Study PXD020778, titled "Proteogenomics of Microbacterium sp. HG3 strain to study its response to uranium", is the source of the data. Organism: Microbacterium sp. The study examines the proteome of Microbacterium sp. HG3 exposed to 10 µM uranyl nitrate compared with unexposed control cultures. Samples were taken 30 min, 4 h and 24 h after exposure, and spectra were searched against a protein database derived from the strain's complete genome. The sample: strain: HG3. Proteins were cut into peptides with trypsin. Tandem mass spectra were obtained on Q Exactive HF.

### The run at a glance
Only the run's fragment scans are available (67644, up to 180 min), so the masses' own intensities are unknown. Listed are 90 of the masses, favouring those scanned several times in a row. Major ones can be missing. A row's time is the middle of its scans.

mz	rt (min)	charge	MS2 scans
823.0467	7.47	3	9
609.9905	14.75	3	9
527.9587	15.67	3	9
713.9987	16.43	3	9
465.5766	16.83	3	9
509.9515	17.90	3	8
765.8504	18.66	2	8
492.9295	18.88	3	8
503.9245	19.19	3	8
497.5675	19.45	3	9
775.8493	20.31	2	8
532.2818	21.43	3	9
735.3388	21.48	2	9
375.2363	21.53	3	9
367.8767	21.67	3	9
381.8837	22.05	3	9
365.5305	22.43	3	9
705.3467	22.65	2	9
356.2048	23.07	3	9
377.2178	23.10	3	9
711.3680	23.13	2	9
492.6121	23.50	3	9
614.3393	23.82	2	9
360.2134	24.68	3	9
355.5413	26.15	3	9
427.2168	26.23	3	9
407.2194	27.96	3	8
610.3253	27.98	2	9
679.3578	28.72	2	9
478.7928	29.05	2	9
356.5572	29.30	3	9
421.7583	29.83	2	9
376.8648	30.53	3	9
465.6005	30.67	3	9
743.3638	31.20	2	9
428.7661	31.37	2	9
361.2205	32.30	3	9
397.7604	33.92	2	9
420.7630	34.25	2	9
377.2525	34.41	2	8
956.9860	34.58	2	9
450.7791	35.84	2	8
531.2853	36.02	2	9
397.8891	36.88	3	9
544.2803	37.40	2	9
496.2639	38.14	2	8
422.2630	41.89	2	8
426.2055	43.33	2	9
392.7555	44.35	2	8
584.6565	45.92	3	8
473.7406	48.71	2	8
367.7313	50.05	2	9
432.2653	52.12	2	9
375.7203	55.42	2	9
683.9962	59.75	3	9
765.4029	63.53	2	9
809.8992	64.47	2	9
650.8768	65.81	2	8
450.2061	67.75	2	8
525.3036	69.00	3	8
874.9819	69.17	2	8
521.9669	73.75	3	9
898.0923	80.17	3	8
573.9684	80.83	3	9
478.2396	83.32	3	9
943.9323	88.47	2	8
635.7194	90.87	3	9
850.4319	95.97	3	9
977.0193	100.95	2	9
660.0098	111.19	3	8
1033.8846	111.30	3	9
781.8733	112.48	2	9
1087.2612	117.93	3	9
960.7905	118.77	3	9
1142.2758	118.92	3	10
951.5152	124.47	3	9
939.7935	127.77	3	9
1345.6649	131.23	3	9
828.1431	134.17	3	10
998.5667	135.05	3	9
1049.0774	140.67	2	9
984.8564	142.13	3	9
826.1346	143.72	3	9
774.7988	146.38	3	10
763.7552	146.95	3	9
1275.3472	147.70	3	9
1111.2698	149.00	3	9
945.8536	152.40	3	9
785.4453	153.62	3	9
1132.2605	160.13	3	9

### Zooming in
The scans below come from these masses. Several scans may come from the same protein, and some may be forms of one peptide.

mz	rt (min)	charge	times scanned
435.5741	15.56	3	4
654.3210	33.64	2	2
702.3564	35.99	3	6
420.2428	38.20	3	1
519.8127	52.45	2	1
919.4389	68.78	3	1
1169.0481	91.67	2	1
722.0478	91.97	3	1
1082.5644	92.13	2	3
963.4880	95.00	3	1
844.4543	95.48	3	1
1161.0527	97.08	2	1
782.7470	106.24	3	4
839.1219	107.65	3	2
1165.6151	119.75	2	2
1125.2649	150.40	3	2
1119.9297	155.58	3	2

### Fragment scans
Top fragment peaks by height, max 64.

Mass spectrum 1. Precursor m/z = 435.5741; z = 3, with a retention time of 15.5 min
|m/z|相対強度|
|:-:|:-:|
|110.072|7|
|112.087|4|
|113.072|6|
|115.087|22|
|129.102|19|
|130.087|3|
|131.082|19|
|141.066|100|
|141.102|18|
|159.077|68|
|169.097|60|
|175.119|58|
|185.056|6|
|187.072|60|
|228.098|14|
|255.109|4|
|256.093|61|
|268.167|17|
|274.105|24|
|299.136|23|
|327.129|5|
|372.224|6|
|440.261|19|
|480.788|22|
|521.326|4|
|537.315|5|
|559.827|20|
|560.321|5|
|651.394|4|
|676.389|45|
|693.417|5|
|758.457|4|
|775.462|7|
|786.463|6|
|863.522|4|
Leading candidate: ADSAPAVPRPPAR (confidence 99%)
Source protein: Acetolactate synthase (PWF71_09400, A0AAJ5SGX7, Microbacterium maritypicum)
Fragment matches:
ion	m/z
R-NH3 immonium	112.087
AP-CO internal	141.102
a2	159.077
AP internal	169.097
y1	175.119
b2	187.072
b3-H2O	256.093
PAV internal	268.167
b3	274.105
b4-H2O	327.129
y4	440.261
y9++	480.788
y11++	559.827
y6-NH3	676.389
y6	693.417
y7-NH3	775.462
y8	863.522

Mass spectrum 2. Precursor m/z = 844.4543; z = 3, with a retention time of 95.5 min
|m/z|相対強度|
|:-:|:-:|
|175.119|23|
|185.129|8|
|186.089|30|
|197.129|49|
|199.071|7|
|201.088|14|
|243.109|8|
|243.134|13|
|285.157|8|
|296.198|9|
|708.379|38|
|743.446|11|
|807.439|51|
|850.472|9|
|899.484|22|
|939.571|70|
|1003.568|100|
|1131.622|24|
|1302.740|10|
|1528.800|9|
Leading candidate: GKASAELLELAESTGAPVVTTLM(ox)AR (confidence 90%)
Source protein: Acetolactate synthase (PWF71_09400, A0AAJ5SGX7, Microbacterium maritypicum)
Fragment matches:
ion	m/z
y1	175.119
LA internal	185.129
PV internal	197.129
AE internal	201.088
EL internal	243.134
PVV internal	296.198
y6	708.379
y7-CH4SO	743.446
y7	807.439
b9	899.484
y9-CH4SO	939.571
y9	1003.568
y11	1131.622
b16	1528.800

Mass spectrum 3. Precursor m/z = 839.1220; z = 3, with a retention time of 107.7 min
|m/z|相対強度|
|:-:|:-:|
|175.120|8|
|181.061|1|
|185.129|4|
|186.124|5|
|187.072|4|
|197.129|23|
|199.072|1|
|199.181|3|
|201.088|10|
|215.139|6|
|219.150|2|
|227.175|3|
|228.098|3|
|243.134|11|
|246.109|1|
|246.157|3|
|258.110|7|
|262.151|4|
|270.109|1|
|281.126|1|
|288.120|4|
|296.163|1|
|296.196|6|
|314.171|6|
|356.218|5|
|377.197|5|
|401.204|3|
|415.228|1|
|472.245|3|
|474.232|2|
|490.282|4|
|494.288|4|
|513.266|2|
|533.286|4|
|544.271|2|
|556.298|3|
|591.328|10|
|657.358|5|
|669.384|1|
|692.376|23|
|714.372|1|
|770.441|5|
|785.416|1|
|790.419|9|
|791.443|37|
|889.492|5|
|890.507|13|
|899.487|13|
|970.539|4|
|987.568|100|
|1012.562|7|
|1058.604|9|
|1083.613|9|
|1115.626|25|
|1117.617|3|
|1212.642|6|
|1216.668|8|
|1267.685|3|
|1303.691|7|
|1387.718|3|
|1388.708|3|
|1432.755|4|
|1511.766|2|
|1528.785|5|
Against scan 2, this peptide measures about 16.00 Da lighter. Recurring here: scan 2's b9, b16 and y1. Shifted by that mass: that scan's y6 to 692.376, y7 to 791.443, y9 to 987.568, y11 to 1115.626.
Leading candidate: GKASAELLELAESTGAPVVTTLMAR (confidence 99%)
Source protein: Acetolactate synthase (PWF71_09400, A0AAJ5SGX7, Microbacterium maritypicum)
Fragment matches:
ion	m/z
y1	175.120
LA internal	185.129
b2	186.124
PV internal	197.129
LL-CO internal	199.181
AE internal	201.088
TL internal	215.139
LL internal	227.175
STG-H2O internal	228.098
EL internal	243.134
STG internal	246.109
y2	246.157
SAE-H2O internal	270.109
SAE internal	288.120
y5++	296.163
PVV internal	296.196
AEL internal	314.171
ELL internal	356.218
y3	377.197
SAEL internal	401.204
b5	415.228
y4	490.282
y9++	494.288
b6	544.271
y5	591.328
b7	657.358
y6	692.376
b8	770.441
y7	791.443
y8	890.507
b9	899.487
y9-NH3	970.539
y9	987.568
b10	1012.562
y10	1058.604
b11	1083.613
y11	1115.626
b12	1212.642
y12	1216.668
y13	1303.691
y14	1432.755
b16-NH3	1511.766
b16	1528.785

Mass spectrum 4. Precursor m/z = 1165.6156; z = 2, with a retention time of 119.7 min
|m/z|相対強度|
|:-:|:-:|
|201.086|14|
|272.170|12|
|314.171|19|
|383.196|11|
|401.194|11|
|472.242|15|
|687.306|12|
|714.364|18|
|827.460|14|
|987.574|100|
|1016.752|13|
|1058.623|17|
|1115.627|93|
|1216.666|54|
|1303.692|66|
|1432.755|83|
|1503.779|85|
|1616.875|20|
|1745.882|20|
Against scan 3, the neutral mass is about 185.13 Da lighter. The peaks in common include scan 3's y9, y10, y11, y12, y13 and y14. Moved by the same mass: that scan's b7 to 472.242 (b5 here), b9 to 714.364 (b7 here).
Leading candidate: ASAELLELAESTGAPVVTTLMAR (confidence 90%)
Source protein: Acetolactate synthase (PWF71_09400, A0AAJ5SGX7, Microbacterium maritypicum)
Fragment matches:
ion	m/z
AE internal	201.086
AEL internal	314.171
b5	472.242
b7	714.364
b8	827.460
y9	987.574
y10	1058.623
y11	1115.627
y12	1216.666
y13	1303.692
y14	1432.755
y15	1503.779
y16	1616.875
y17	1745.882

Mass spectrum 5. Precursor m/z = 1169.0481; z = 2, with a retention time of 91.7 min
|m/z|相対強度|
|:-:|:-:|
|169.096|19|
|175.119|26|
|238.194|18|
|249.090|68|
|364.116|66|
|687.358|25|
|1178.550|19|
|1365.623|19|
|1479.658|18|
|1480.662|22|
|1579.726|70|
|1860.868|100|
Leading candidate: M(ox)TDLPAIVDADTGFGEPMNVAR as its M+1 isotope (confidence 90%)
Source protein: Methylisocitrate lyase (prpB, A0AAD3ZYM9, Microbacterium maritypicum)
Fragment matches:
ion	m/z
PA internal	169.096
y1	175.119
b2	249.090
b3	364.116
y6	687.358
y11	1178.550
y14	1479.658
y14 13C	1480.662

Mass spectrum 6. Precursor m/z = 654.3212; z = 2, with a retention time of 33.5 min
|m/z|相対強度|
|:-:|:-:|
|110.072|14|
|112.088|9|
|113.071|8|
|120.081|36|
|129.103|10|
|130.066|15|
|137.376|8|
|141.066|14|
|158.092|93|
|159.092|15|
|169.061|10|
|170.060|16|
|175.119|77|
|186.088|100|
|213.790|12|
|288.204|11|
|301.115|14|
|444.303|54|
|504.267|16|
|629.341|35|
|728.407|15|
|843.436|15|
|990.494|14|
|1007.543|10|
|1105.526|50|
Leading candidate: NADFDVSDRIR (confidence 99%)
Fragment matches:
ion	m/z
R-NH3 immonium	112.088
F immonium	120.081
a2	158.092
b2-NH3	169.061
y1	175.119
b2	186.088
y2	288.204
b3	301.115
y3	444.303
y8++	504.267
y5-NH3	629.341
y6-NH3	728.407
y7-NH3	843.436
y8-NH3	990.494
y8	1007.543
y9-NH3	1105.526

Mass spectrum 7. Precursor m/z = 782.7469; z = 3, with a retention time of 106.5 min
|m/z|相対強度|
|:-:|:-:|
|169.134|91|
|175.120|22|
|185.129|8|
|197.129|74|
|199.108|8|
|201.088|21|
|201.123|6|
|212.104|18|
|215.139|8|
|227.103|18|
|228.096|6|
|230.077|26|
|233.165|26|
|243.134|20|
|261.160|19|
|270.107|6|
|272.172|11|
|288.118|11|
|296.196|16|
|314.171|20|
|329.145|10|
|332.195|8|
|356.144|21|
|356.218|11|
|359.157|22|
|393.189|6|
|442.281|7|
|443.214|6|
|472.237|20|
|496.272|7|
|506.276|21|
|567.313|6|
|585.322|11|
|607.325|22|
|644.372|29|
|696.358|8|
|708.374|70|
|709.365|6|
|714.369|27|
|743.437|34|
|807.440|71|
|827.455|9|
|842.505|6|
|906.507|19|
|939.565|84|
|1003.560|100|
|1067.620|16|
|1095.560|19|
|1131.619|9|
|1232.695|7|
Compared with scan 4, this peptide measures about 16.00 Da heavier. The peaks in common include that scan's b5, b7 and b8. Moved by the same mass: scan 4's y9 to 1003.560, y11 to 1131.619.
Leading candidate: ASAELLELAESTGAPVVTTLM(ox)AR (confidence 99%)
Source protein: Acetolactate synthase (PWF71_09400, A0AAJ5SGX7, Microbacterium maritypicum)
Fragment matches:
ion	m/z
PV-CO internal	169.134
y1	175.120
LA internal	185.129
PV internal	197.129
AE internal	201.088
VT internal	201.123
b3-H2O	212.104
TL internal	215.139
EL internal	243.134
SAE-H2O internal	270.107
SAE internal	288.118
PVV internal	296.196
AEL internal	314.171
ELL internal	356.218
b4	359.157
y3	393.189
y4-CH4SO	442.281
ELAE internal	443.214
b5	472.237
y4	506.276
b6-H2O	567.313
b6	585.322
y5	607.325
y6-CH4SO	644.372
b7-H2O	696.358
y6	708.374
b7	714.369
y7-CH4SO	743.437
y7	807.440
b8	827.455
y8-CH4SO	842.505
y8	906.507
y9-CH4SO	939.565
y9	1003.560
y11-CH4SO	1067.620
y11	1131.619

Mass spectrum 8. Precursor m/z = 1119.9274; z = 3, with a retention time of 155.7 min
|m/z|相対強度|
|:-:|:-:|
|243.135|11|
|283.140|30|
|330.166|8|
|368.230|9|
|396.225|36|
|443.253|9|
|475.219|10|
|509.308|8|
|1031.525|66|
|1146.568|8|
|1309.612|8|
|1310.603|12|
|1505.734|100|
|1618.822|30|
Leading candidate: SLELLGVTDVFGLPGGAILPVYDPLMDASELR (confidence 60%); or none of these (confidence 40%)
Source protein: Acetolactate synthase (PWF71_09400, A0AAJ5SGX7, Microbacterium maritypicum), if the peptide is right
Fragment matches:
ion	m/z
LE internal	243.135
PGGA internal	283.140
b3	330.166
PGGAI internal	396.225
b4	443.253
PVYD internal	475.219
PGGAIL internal	509.308
y9	1031.525
y10	1146.568
y11	1309.612
y13	1505.734
y14	1618.822

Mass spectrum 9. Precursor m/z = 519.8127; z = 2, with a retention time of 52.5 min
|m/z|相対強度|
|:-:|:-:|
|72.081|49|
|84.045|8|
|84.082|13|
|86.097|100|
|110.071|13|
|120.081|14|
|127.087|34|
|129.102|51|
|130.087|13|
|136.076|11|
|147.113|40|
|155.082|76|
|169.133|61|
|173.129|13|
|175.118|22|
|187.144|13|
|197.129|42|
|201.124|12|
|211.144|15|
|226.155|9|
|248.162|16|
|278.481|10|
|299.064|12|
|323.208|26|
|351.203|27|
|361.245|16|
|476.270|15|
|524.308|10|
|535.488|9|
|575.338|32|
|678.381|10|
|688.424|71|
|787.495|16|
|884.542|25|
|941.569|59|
Leading candidate: PGPVLVDITK (confidence 99%)
Source protein: Acetolactate synthase (PWF71_09400, A0AAJ5SGX7, Microbacterium maritypicum)
Fragment matches:
ion	m/z
V immonium	72.081
K-NH3 immonium	84.082
L/I immonium	86.097
a2	127.087
y1-H2O	129.102
y1-NH3	130.087
y1	147.113
b2	155.082
PV-CO internal	169.133
PV internal	197.129
y2	248.162
a4	323.208
b4	351.203
y3	361.245
y4	476.270
PVLVD internal	524.308
y5	575.338
b7	678.381
y6	688.424
y7	787.495
y8	884.542
y9	941.569

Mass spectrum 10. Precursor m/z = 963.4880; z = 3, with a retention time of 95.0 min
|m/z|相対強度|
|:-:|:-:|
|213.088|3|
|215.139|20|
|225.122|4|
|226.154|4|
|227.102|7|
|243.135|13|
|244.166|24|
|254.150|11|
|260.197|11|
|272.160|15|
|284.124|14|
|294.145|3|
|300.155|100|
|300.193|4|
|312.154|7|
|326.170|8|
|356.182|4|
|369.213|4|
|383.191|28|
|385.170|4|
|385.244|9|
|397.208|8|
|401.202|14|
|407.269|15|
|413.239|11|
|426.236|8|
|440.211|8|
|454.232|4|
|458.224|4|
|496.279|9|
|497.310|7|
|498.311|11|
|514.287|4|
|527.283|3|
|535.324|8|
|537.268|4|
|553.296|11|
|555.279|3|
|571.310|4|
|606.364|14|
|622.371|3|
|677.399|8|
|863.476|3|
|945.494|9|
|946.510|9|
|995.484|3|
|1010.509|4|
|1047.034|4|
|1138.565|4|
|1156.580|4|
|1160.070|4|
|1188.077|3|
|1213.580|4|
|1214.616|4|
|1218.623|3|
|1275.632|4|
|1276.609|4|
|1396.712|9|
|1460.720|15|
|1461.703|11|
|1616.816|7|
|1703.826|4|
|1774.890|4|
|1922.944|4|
Leading candidate: IGELTGPEGIFASGVGQHQM(ox)WAAQFIK (confidence 99%)
Source protein: Acetolactate synthase (PWF71_09400, A0AAJ5SGX7, Microbacterium maritypicum)
Fragment matches:
ion	m/z
LT internal	215.139
EL-H2O internal	225.122
PE internal	227.102
EL internal	243.135
y2	260.197
a3	272.160
GPE internal	284.124
b3	300.155
LTGP internal	369.213
TGPE internal	385.170
a4	385.244
PEGI internal	397.208
GELT internal	401.202
y3	407.269
b4	413.239
b5-H2O	496.279
b5	514.287
y4	535.324
b6-H2O	553.296
b6	571.310
y5	606.364
y6	677.399
y7	863.476
y8-CH4SO	946.510
y8	1010.509
y9	1138.565
y22++	1188.077
y10	1275.632
y12-CH4SO	1396.712
y12	1460.720
y14	1616.816
y15	1703.826
y16	1774.890

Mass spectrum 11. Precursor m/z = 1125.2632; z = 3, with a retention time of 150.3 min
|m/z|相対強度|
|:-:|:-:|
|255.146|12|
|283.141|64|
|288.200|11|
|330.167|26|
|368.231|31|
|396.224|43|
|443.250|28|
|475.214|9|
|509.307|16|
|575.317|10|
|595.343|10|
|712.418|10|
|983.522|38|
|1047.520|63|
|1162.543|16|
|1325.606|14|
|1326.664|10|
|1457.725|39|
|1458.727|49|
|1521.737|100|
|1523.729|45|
Leading candidate: SLELLGVTDVFGLPGGAILPVYDPLM(ox)DASELR (confidence 90%)
Source protein: Acetolactate synthase (PWF71_09400, A0AAJ5SGX7, Microbacterium maritypicum)
Fragment matches:
ion	m/z
PGGA internal	283.141
y2	288.200
b3	330.167
PGGAI internal	396.224
b4	443.250
PGGAIL internal	509.307
y5	575.317
b6-H2O	595.343
b7	712.418
y9-CH4SO	983.522
y9	1047.520
y10	1162.543
y11	1325.606
y13-CH4SO	1457.725
y13-CH4SO 13C	1458.727
y13	1521.737

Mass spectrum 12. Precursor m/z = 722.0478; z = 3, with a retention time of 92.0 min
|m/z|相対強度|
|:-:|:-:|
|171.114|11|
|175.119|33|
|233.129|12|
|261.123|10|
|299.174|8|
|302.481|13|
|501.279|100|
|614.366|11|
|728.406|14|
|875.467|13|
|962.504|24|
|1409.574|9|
Leading candidate: LGQPYIGGPTAFSFNIPTQR (confidence 90%)
Fragment matches:
ion	m/z
b2	171.114
y1	175.119
PY-CO internal	233.129
PY internal	261.123
b3	299.174
y4	501.279
y5	614.366
y6	728.406
y7	875.467
y8	962.504

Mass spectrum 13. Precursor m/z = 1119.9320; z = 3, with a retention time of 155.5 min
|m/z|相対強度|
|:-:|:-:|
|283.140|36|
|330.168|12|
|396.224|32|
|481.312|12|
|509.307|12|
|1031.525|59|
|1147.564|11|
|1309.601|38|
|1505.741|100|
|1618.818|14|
Against scan 11, this peptide measures about 15.99 Da lighter. Shared peaks include scan 11's b3. Shifted by that mass: scan 11's y9 to 1031.525, y13 to 1505.741.
Leading candidate: SLELLGVTDVFGLPGGAILPVYDPLMDASELR (confidence 60%); or none of these (confidence 40%)
Source protein: Acetolactate synthase (PWF71_09400, A0AAJ5SGX7, Microbacterium maritypicum), if the peptide is right
Fragment matches:
ion	m/z
PGGA internal	283.140
b3	330.168
PGGAI internal	396.224
PGGAIL internal	509.307
y9	1031.525
y13	1505.741
y14	1618.818

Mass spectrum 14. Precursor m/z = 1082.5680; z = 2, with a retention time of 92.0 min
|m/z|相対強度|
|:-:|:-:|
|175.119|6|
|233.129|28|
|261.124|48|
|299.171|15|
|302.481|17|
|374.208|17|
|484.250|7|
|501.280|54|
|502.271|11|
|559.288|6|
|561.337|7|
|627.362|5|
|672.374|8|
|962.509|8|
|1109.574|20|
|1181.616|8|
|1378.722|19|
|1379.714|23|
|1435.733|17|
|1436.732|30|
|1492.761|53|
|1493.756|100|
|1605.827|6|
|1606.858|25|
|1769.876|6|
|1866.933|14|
Same neutral mass as scan 12, in a different charge state and at about the same time. Recurring here: that scan's b3, y1, y4 and y8.
Leading candidate: LGQPYIGGPTAFSFNIPTQR (confidence 99%)
Fragment matches:
ion	m/z
y1	175.119
PY-CO internal	233.129
PY internal	261.124
b3	299.171
PYI internal	374.208
y4-NH3	484.250
y4	501.280
QPYI internal	502.271
b5	559.288
b6	672.374
y8	962.509
y9	1109.574
y12	1378.722
y12 13C	1379.714
y13	1435.733
b14	1436.732
y14	1492.761
y15	1605.827

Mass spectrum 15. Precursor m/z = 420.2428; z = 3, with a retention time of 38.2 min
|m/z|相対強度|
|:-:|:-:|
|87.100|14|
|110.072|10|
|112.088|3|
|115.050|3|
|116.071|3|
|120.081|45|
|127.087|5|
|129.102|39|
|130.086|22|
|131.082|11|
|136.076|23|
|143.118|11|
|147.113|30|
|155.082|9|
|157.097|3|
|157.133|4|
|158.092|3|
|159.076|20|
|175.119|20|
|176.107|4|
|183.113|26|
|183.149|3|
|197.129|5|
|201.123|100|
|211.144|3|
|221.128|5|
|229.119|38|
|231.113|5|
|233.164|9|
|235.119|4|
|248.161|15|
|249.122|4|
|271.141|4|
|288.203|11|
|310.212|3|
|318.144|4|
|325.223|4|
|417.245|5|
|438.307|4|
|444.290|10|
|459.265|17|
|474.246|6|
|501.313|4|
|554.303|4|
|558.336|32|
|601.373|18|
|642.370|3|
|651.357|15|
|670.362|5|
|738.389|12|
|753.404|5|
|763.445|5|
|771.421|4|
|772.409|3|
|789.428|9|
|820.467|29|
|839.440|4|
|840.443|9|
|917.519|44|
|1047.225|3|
Leading candidate: IDLPGYRPVTK (confidence 80%); or VELPGYRPVTK (confidence 20%)
Source protein: Acetolactate synthase (PWF71_09400, A0AAJ5SGX7, Microbacterium maritypicum), if the peptide is right
Fragment matches, taking the likeliest candidate:
ion	m/z
R-NH3 immonium	112.088
y2-NH3++	116.071
PG-CO internal	127.087
y1-H2O	129.102
y1-NH3	130.086
Y immonium	136.076
y1	147.113
PG internal	155.082
LP-CO internal	183.149
PV internal	197.129
a2	201.123
LP internal	211.144
b2	229.119
y2	248.161
PGY internal	318.144
y8++	459.265
PGYR internal	474.246
PGYRPV internal	670.362
y6	763.445
y7	820.467
y8	917.519
Another precursor seems to contribute: TGLFTSPHLER [z=3] - b2 159.076, y1 175.119, y3 417.245, y4 554.303, y5 651.357, y6 738.389, y7 839.440

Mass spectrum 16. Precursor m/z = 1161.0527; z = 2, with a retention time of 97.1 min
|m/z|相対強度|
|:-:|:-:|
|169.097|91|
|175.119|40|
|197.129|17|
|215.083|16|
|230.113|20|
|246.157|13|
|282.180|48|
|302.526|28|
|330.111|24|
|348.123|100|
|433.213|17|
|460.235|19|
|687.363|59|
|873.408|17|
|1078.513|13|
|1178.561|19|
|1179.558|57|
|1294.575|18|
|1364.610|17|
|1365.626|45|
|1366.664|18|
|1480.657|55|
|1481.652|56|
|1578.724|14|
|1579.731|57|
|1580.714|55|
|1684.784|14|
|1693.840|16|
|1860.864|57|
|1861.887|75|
Leading candidate: MTDLPAIVDADTGFGEPMN(deam)VAR (confidence 85%); or MTDLPAIVDADTGFGEPMNVAR as its M+1 isotope (confidence 5%)
Source protein: Methylisocitrate lyase (prpB, A0AAD3ZYM9, Microbacterium maritypicum)
Fragment matches, taking the likeliest candidate:
ion	m/z
PA internal	169.097
y1	175.119
b2-H2O	215.083
y2	246.157
LPA internal	282.180
b3-H2O	330.111
b3	348.123
y17-H2O++	873.408
y10	1078.513
y11	1179.558
y12	1294.575
y13	1365.626
y14	1480.657
y14 13C	1481.652
y15	1579.731
y18	1860.864

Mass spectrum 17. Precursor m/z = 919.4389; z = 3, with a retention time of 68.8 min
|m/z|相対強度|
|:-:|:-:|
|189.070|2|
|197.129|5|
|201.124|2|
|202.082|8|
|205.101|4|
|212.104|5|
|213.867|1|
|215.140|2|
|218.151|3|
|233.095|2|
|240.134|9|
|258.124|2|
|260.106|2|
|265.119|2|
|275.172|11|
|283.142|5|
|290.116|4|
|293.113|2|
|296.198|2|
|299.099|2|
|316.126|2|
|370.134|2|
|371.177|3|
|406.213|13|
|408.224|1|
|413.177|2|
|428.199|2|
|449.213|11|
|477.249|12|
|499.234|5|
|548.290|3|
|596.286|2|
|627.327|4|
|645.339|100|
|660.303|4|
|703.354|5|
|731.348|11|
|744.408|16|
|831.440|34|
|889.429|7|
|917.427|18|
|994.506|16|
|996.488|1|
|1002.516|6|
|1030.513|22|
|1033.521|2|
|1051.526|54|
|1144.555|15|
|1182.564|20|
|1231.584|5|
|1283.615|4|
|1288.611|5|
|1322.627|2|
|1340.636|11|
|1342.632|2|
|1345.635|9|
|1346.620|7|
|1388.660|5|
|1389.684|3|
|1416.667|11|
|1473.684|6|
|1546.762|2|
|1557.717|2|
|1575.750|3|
Leading candidate: YERPNAWLNSGGAGTMGYSVPAAMGAK (confidence 99%)
Source protein: Acetolactate synthase (PWF71_09400, A0AAJ5SGX7, Microbacterium maritypicum)
Fragment matches:
ion	m/z
MG internal	189.070
VP internal	197.129
y2-NH3	201.124
NS internal	202.082
TM-CO internal	205.101
PN internal	212.104
y2	218.151
TM internal	233.095
PAA internal	240.134
AW internal	258.124
AMG internal	260.106
a2	265.119
y3	275.172
PNA internal	283.142
GTM internal	290.116
b2	293.113
NSGG internal	316.126
PAAM internal	371.177
y4	406.213
PAAMG internal	428.199
b3	449.213
y5	477.249
PAAMGA internal	499.234
y6	548.290
y7	645.339
a6	703.354
b6	731.348
y8	744.408
y9	831.440
a7	889.429
b7	917.427
y10	994.506
a8	1002.516
b8	1030.513
y11-H2O	1033.521
y11	1051.526
b9	1144.555
y12	1182.564
b10	1231.584
y13	1283.615
b11	1288.611
y14-H2O	1322.627
y14	1340.636
b12	1345.635
b13	1416.667
b14	1473.684
b15-NH3	1557.717

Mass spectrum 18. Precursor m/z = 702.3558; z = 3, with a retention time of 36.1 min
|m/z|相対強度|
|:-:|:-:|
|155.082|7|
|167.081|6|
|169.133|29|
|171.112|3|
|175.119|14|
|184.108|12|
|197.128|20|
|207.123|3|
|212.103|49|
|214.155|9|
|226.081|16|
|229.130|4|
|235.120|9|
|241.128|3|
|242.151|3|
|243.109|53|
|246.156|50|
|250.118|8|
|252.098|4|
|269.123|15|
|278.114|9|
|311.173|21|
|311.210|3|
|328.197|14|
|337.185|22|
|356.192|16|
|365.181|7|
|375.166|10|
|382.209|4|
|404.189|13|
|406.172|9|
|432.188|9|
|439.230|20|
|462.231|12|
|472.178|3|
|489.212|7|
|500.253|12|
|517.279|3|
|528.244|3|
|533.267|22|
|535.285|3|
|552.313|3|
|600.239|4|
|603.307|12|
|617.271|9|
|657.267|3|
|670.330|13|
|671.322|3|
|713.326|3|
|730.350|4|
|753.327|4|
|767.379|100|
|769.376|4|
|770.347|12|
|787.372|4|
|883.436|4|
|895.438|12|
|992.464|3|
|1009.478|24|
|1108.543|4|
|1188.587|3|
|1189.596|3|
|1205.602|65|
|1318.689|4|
Leading candidate: IGPNYNQLPVNQPHASEAR (confidence 99%)
Fragment matches:
ion	m/z
GP internal	155.082
PV-CO internal	169.133
b2	171.112
y1	175.119
PN-CO internal	184.108
PV internal	197.128
PH-CO internal	207.123
PN internal	212.103
QL-CO internal	214.155
y2-NH3	229.130
PH internal	235.120
QL internal	242.151
NQ internal	243.109
y2	246.156
NY-CO internal	250.118
GPN internal	269.123
NY internal	278.114
PVN internal	311.173
NQL internal	356.192
b4-NH3	365.181
PNY internal	375.166
b4	382.209
YNQ internal	406.172
GPNY internal	432.188
PVNQ internal	439.230
y4	462.231
PNYN internal	489.212
b5-NH3	528.244
y5	533.267
y11++	603.307
PNYNQ internal	617.271
y6	670.330
PNYNQL internal	730.350
y7	767.379
b7-NH3	770.347
b7	787.372
b8-NH3	883.436
y8	895.438
y9-NH3	992.464
y9	1009.478
y10	1108.543
y11	1205.602
y12	1318.689

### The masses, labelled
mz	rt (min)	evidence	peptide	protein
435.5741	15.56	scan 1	ADSAPAVPRPPAR	Acetolactate synthase (A0AAJ5SGX7)
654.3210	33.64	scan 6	NADFDVSDRIR	-
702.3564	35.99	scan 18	IGPNYNQLPVNQPHASEAR	-
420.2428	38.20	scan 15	IDLPGYRPVTK (uncertain)	Acetolactate synthase (A0AAJ5SGX7), if the peptide is right
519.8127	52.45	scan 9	PGPVLVDITK	Acetolactate synthase (A0AAJ5SGX7)
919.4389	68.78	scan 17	YERPNAWLNSGGAGTMGYSVPAAMGAK	Acetolactate synthase (A0AAJ5SGX7)
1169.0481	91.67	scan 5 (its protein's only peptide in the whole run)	M(ox)TDLPAIVDADTGFGEPMNVAR as its M+1 isotope	prpB (rests on one peptide)
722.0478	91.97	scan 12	LGQPYIGGPTAFSFNIPTQR	-
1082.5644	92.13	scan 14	LGQPYIGGPTAFSFNIPTQR	-
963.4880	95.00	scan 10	IGELTGPEGIFASGVGQHQM(ox)WAAQFIK	Acetolactate synthase (A0AAJ5SGX7)
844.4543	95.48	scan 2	GKASAELLELAESTGAPVVTTLM(ox)AR	Acetolactate synthase (A0AAJ5SGX7)
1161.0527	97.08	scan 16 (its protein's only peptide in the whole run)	MTDLPAIVDADTGFGEPMN(deam)VAR	prpB (rests on one peptide)
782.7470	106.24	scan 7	ASAELLELAESTGAPVVTTLM(ox)AR	Acetolactate synthase (A0AAJ5SGX7)
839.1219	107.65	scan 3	GKASAELLELAESTGAPVVTTLMAR	Acetolactate synthase (A0AAJ5SGX7)
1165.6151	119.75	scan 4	ASAELLELAESTGAPVVTTLMAR	Acetolactate synthase (A0AAJ5SGX7)
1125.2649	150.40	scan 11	SLELLGVTDVFGLPGGAILPVYDPLM(ox)DASELR	Acetolactate synthase (A0AAJ5SGX7)
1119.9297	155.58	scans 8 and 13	SLELLGVTDVFGLPGGAILPVYDPLMDASELR (uncertain)	Acetolactate synthase (A0AAJ5SGX7), if the peptide is right

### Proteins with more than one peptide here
- Scans 1, 2, 3, 4, 7, 9, 10, 11 and 17: 7 peptides of Acetolactate synthase (PWF71_09400, A0AAJ5SGX7, Microbacterium maritypicum). These scans cover residues 3-15, 31-62, 172-181, 236-260 and 397-450 of its 600 residues. Scans 8, 13 and 15 may belong here too.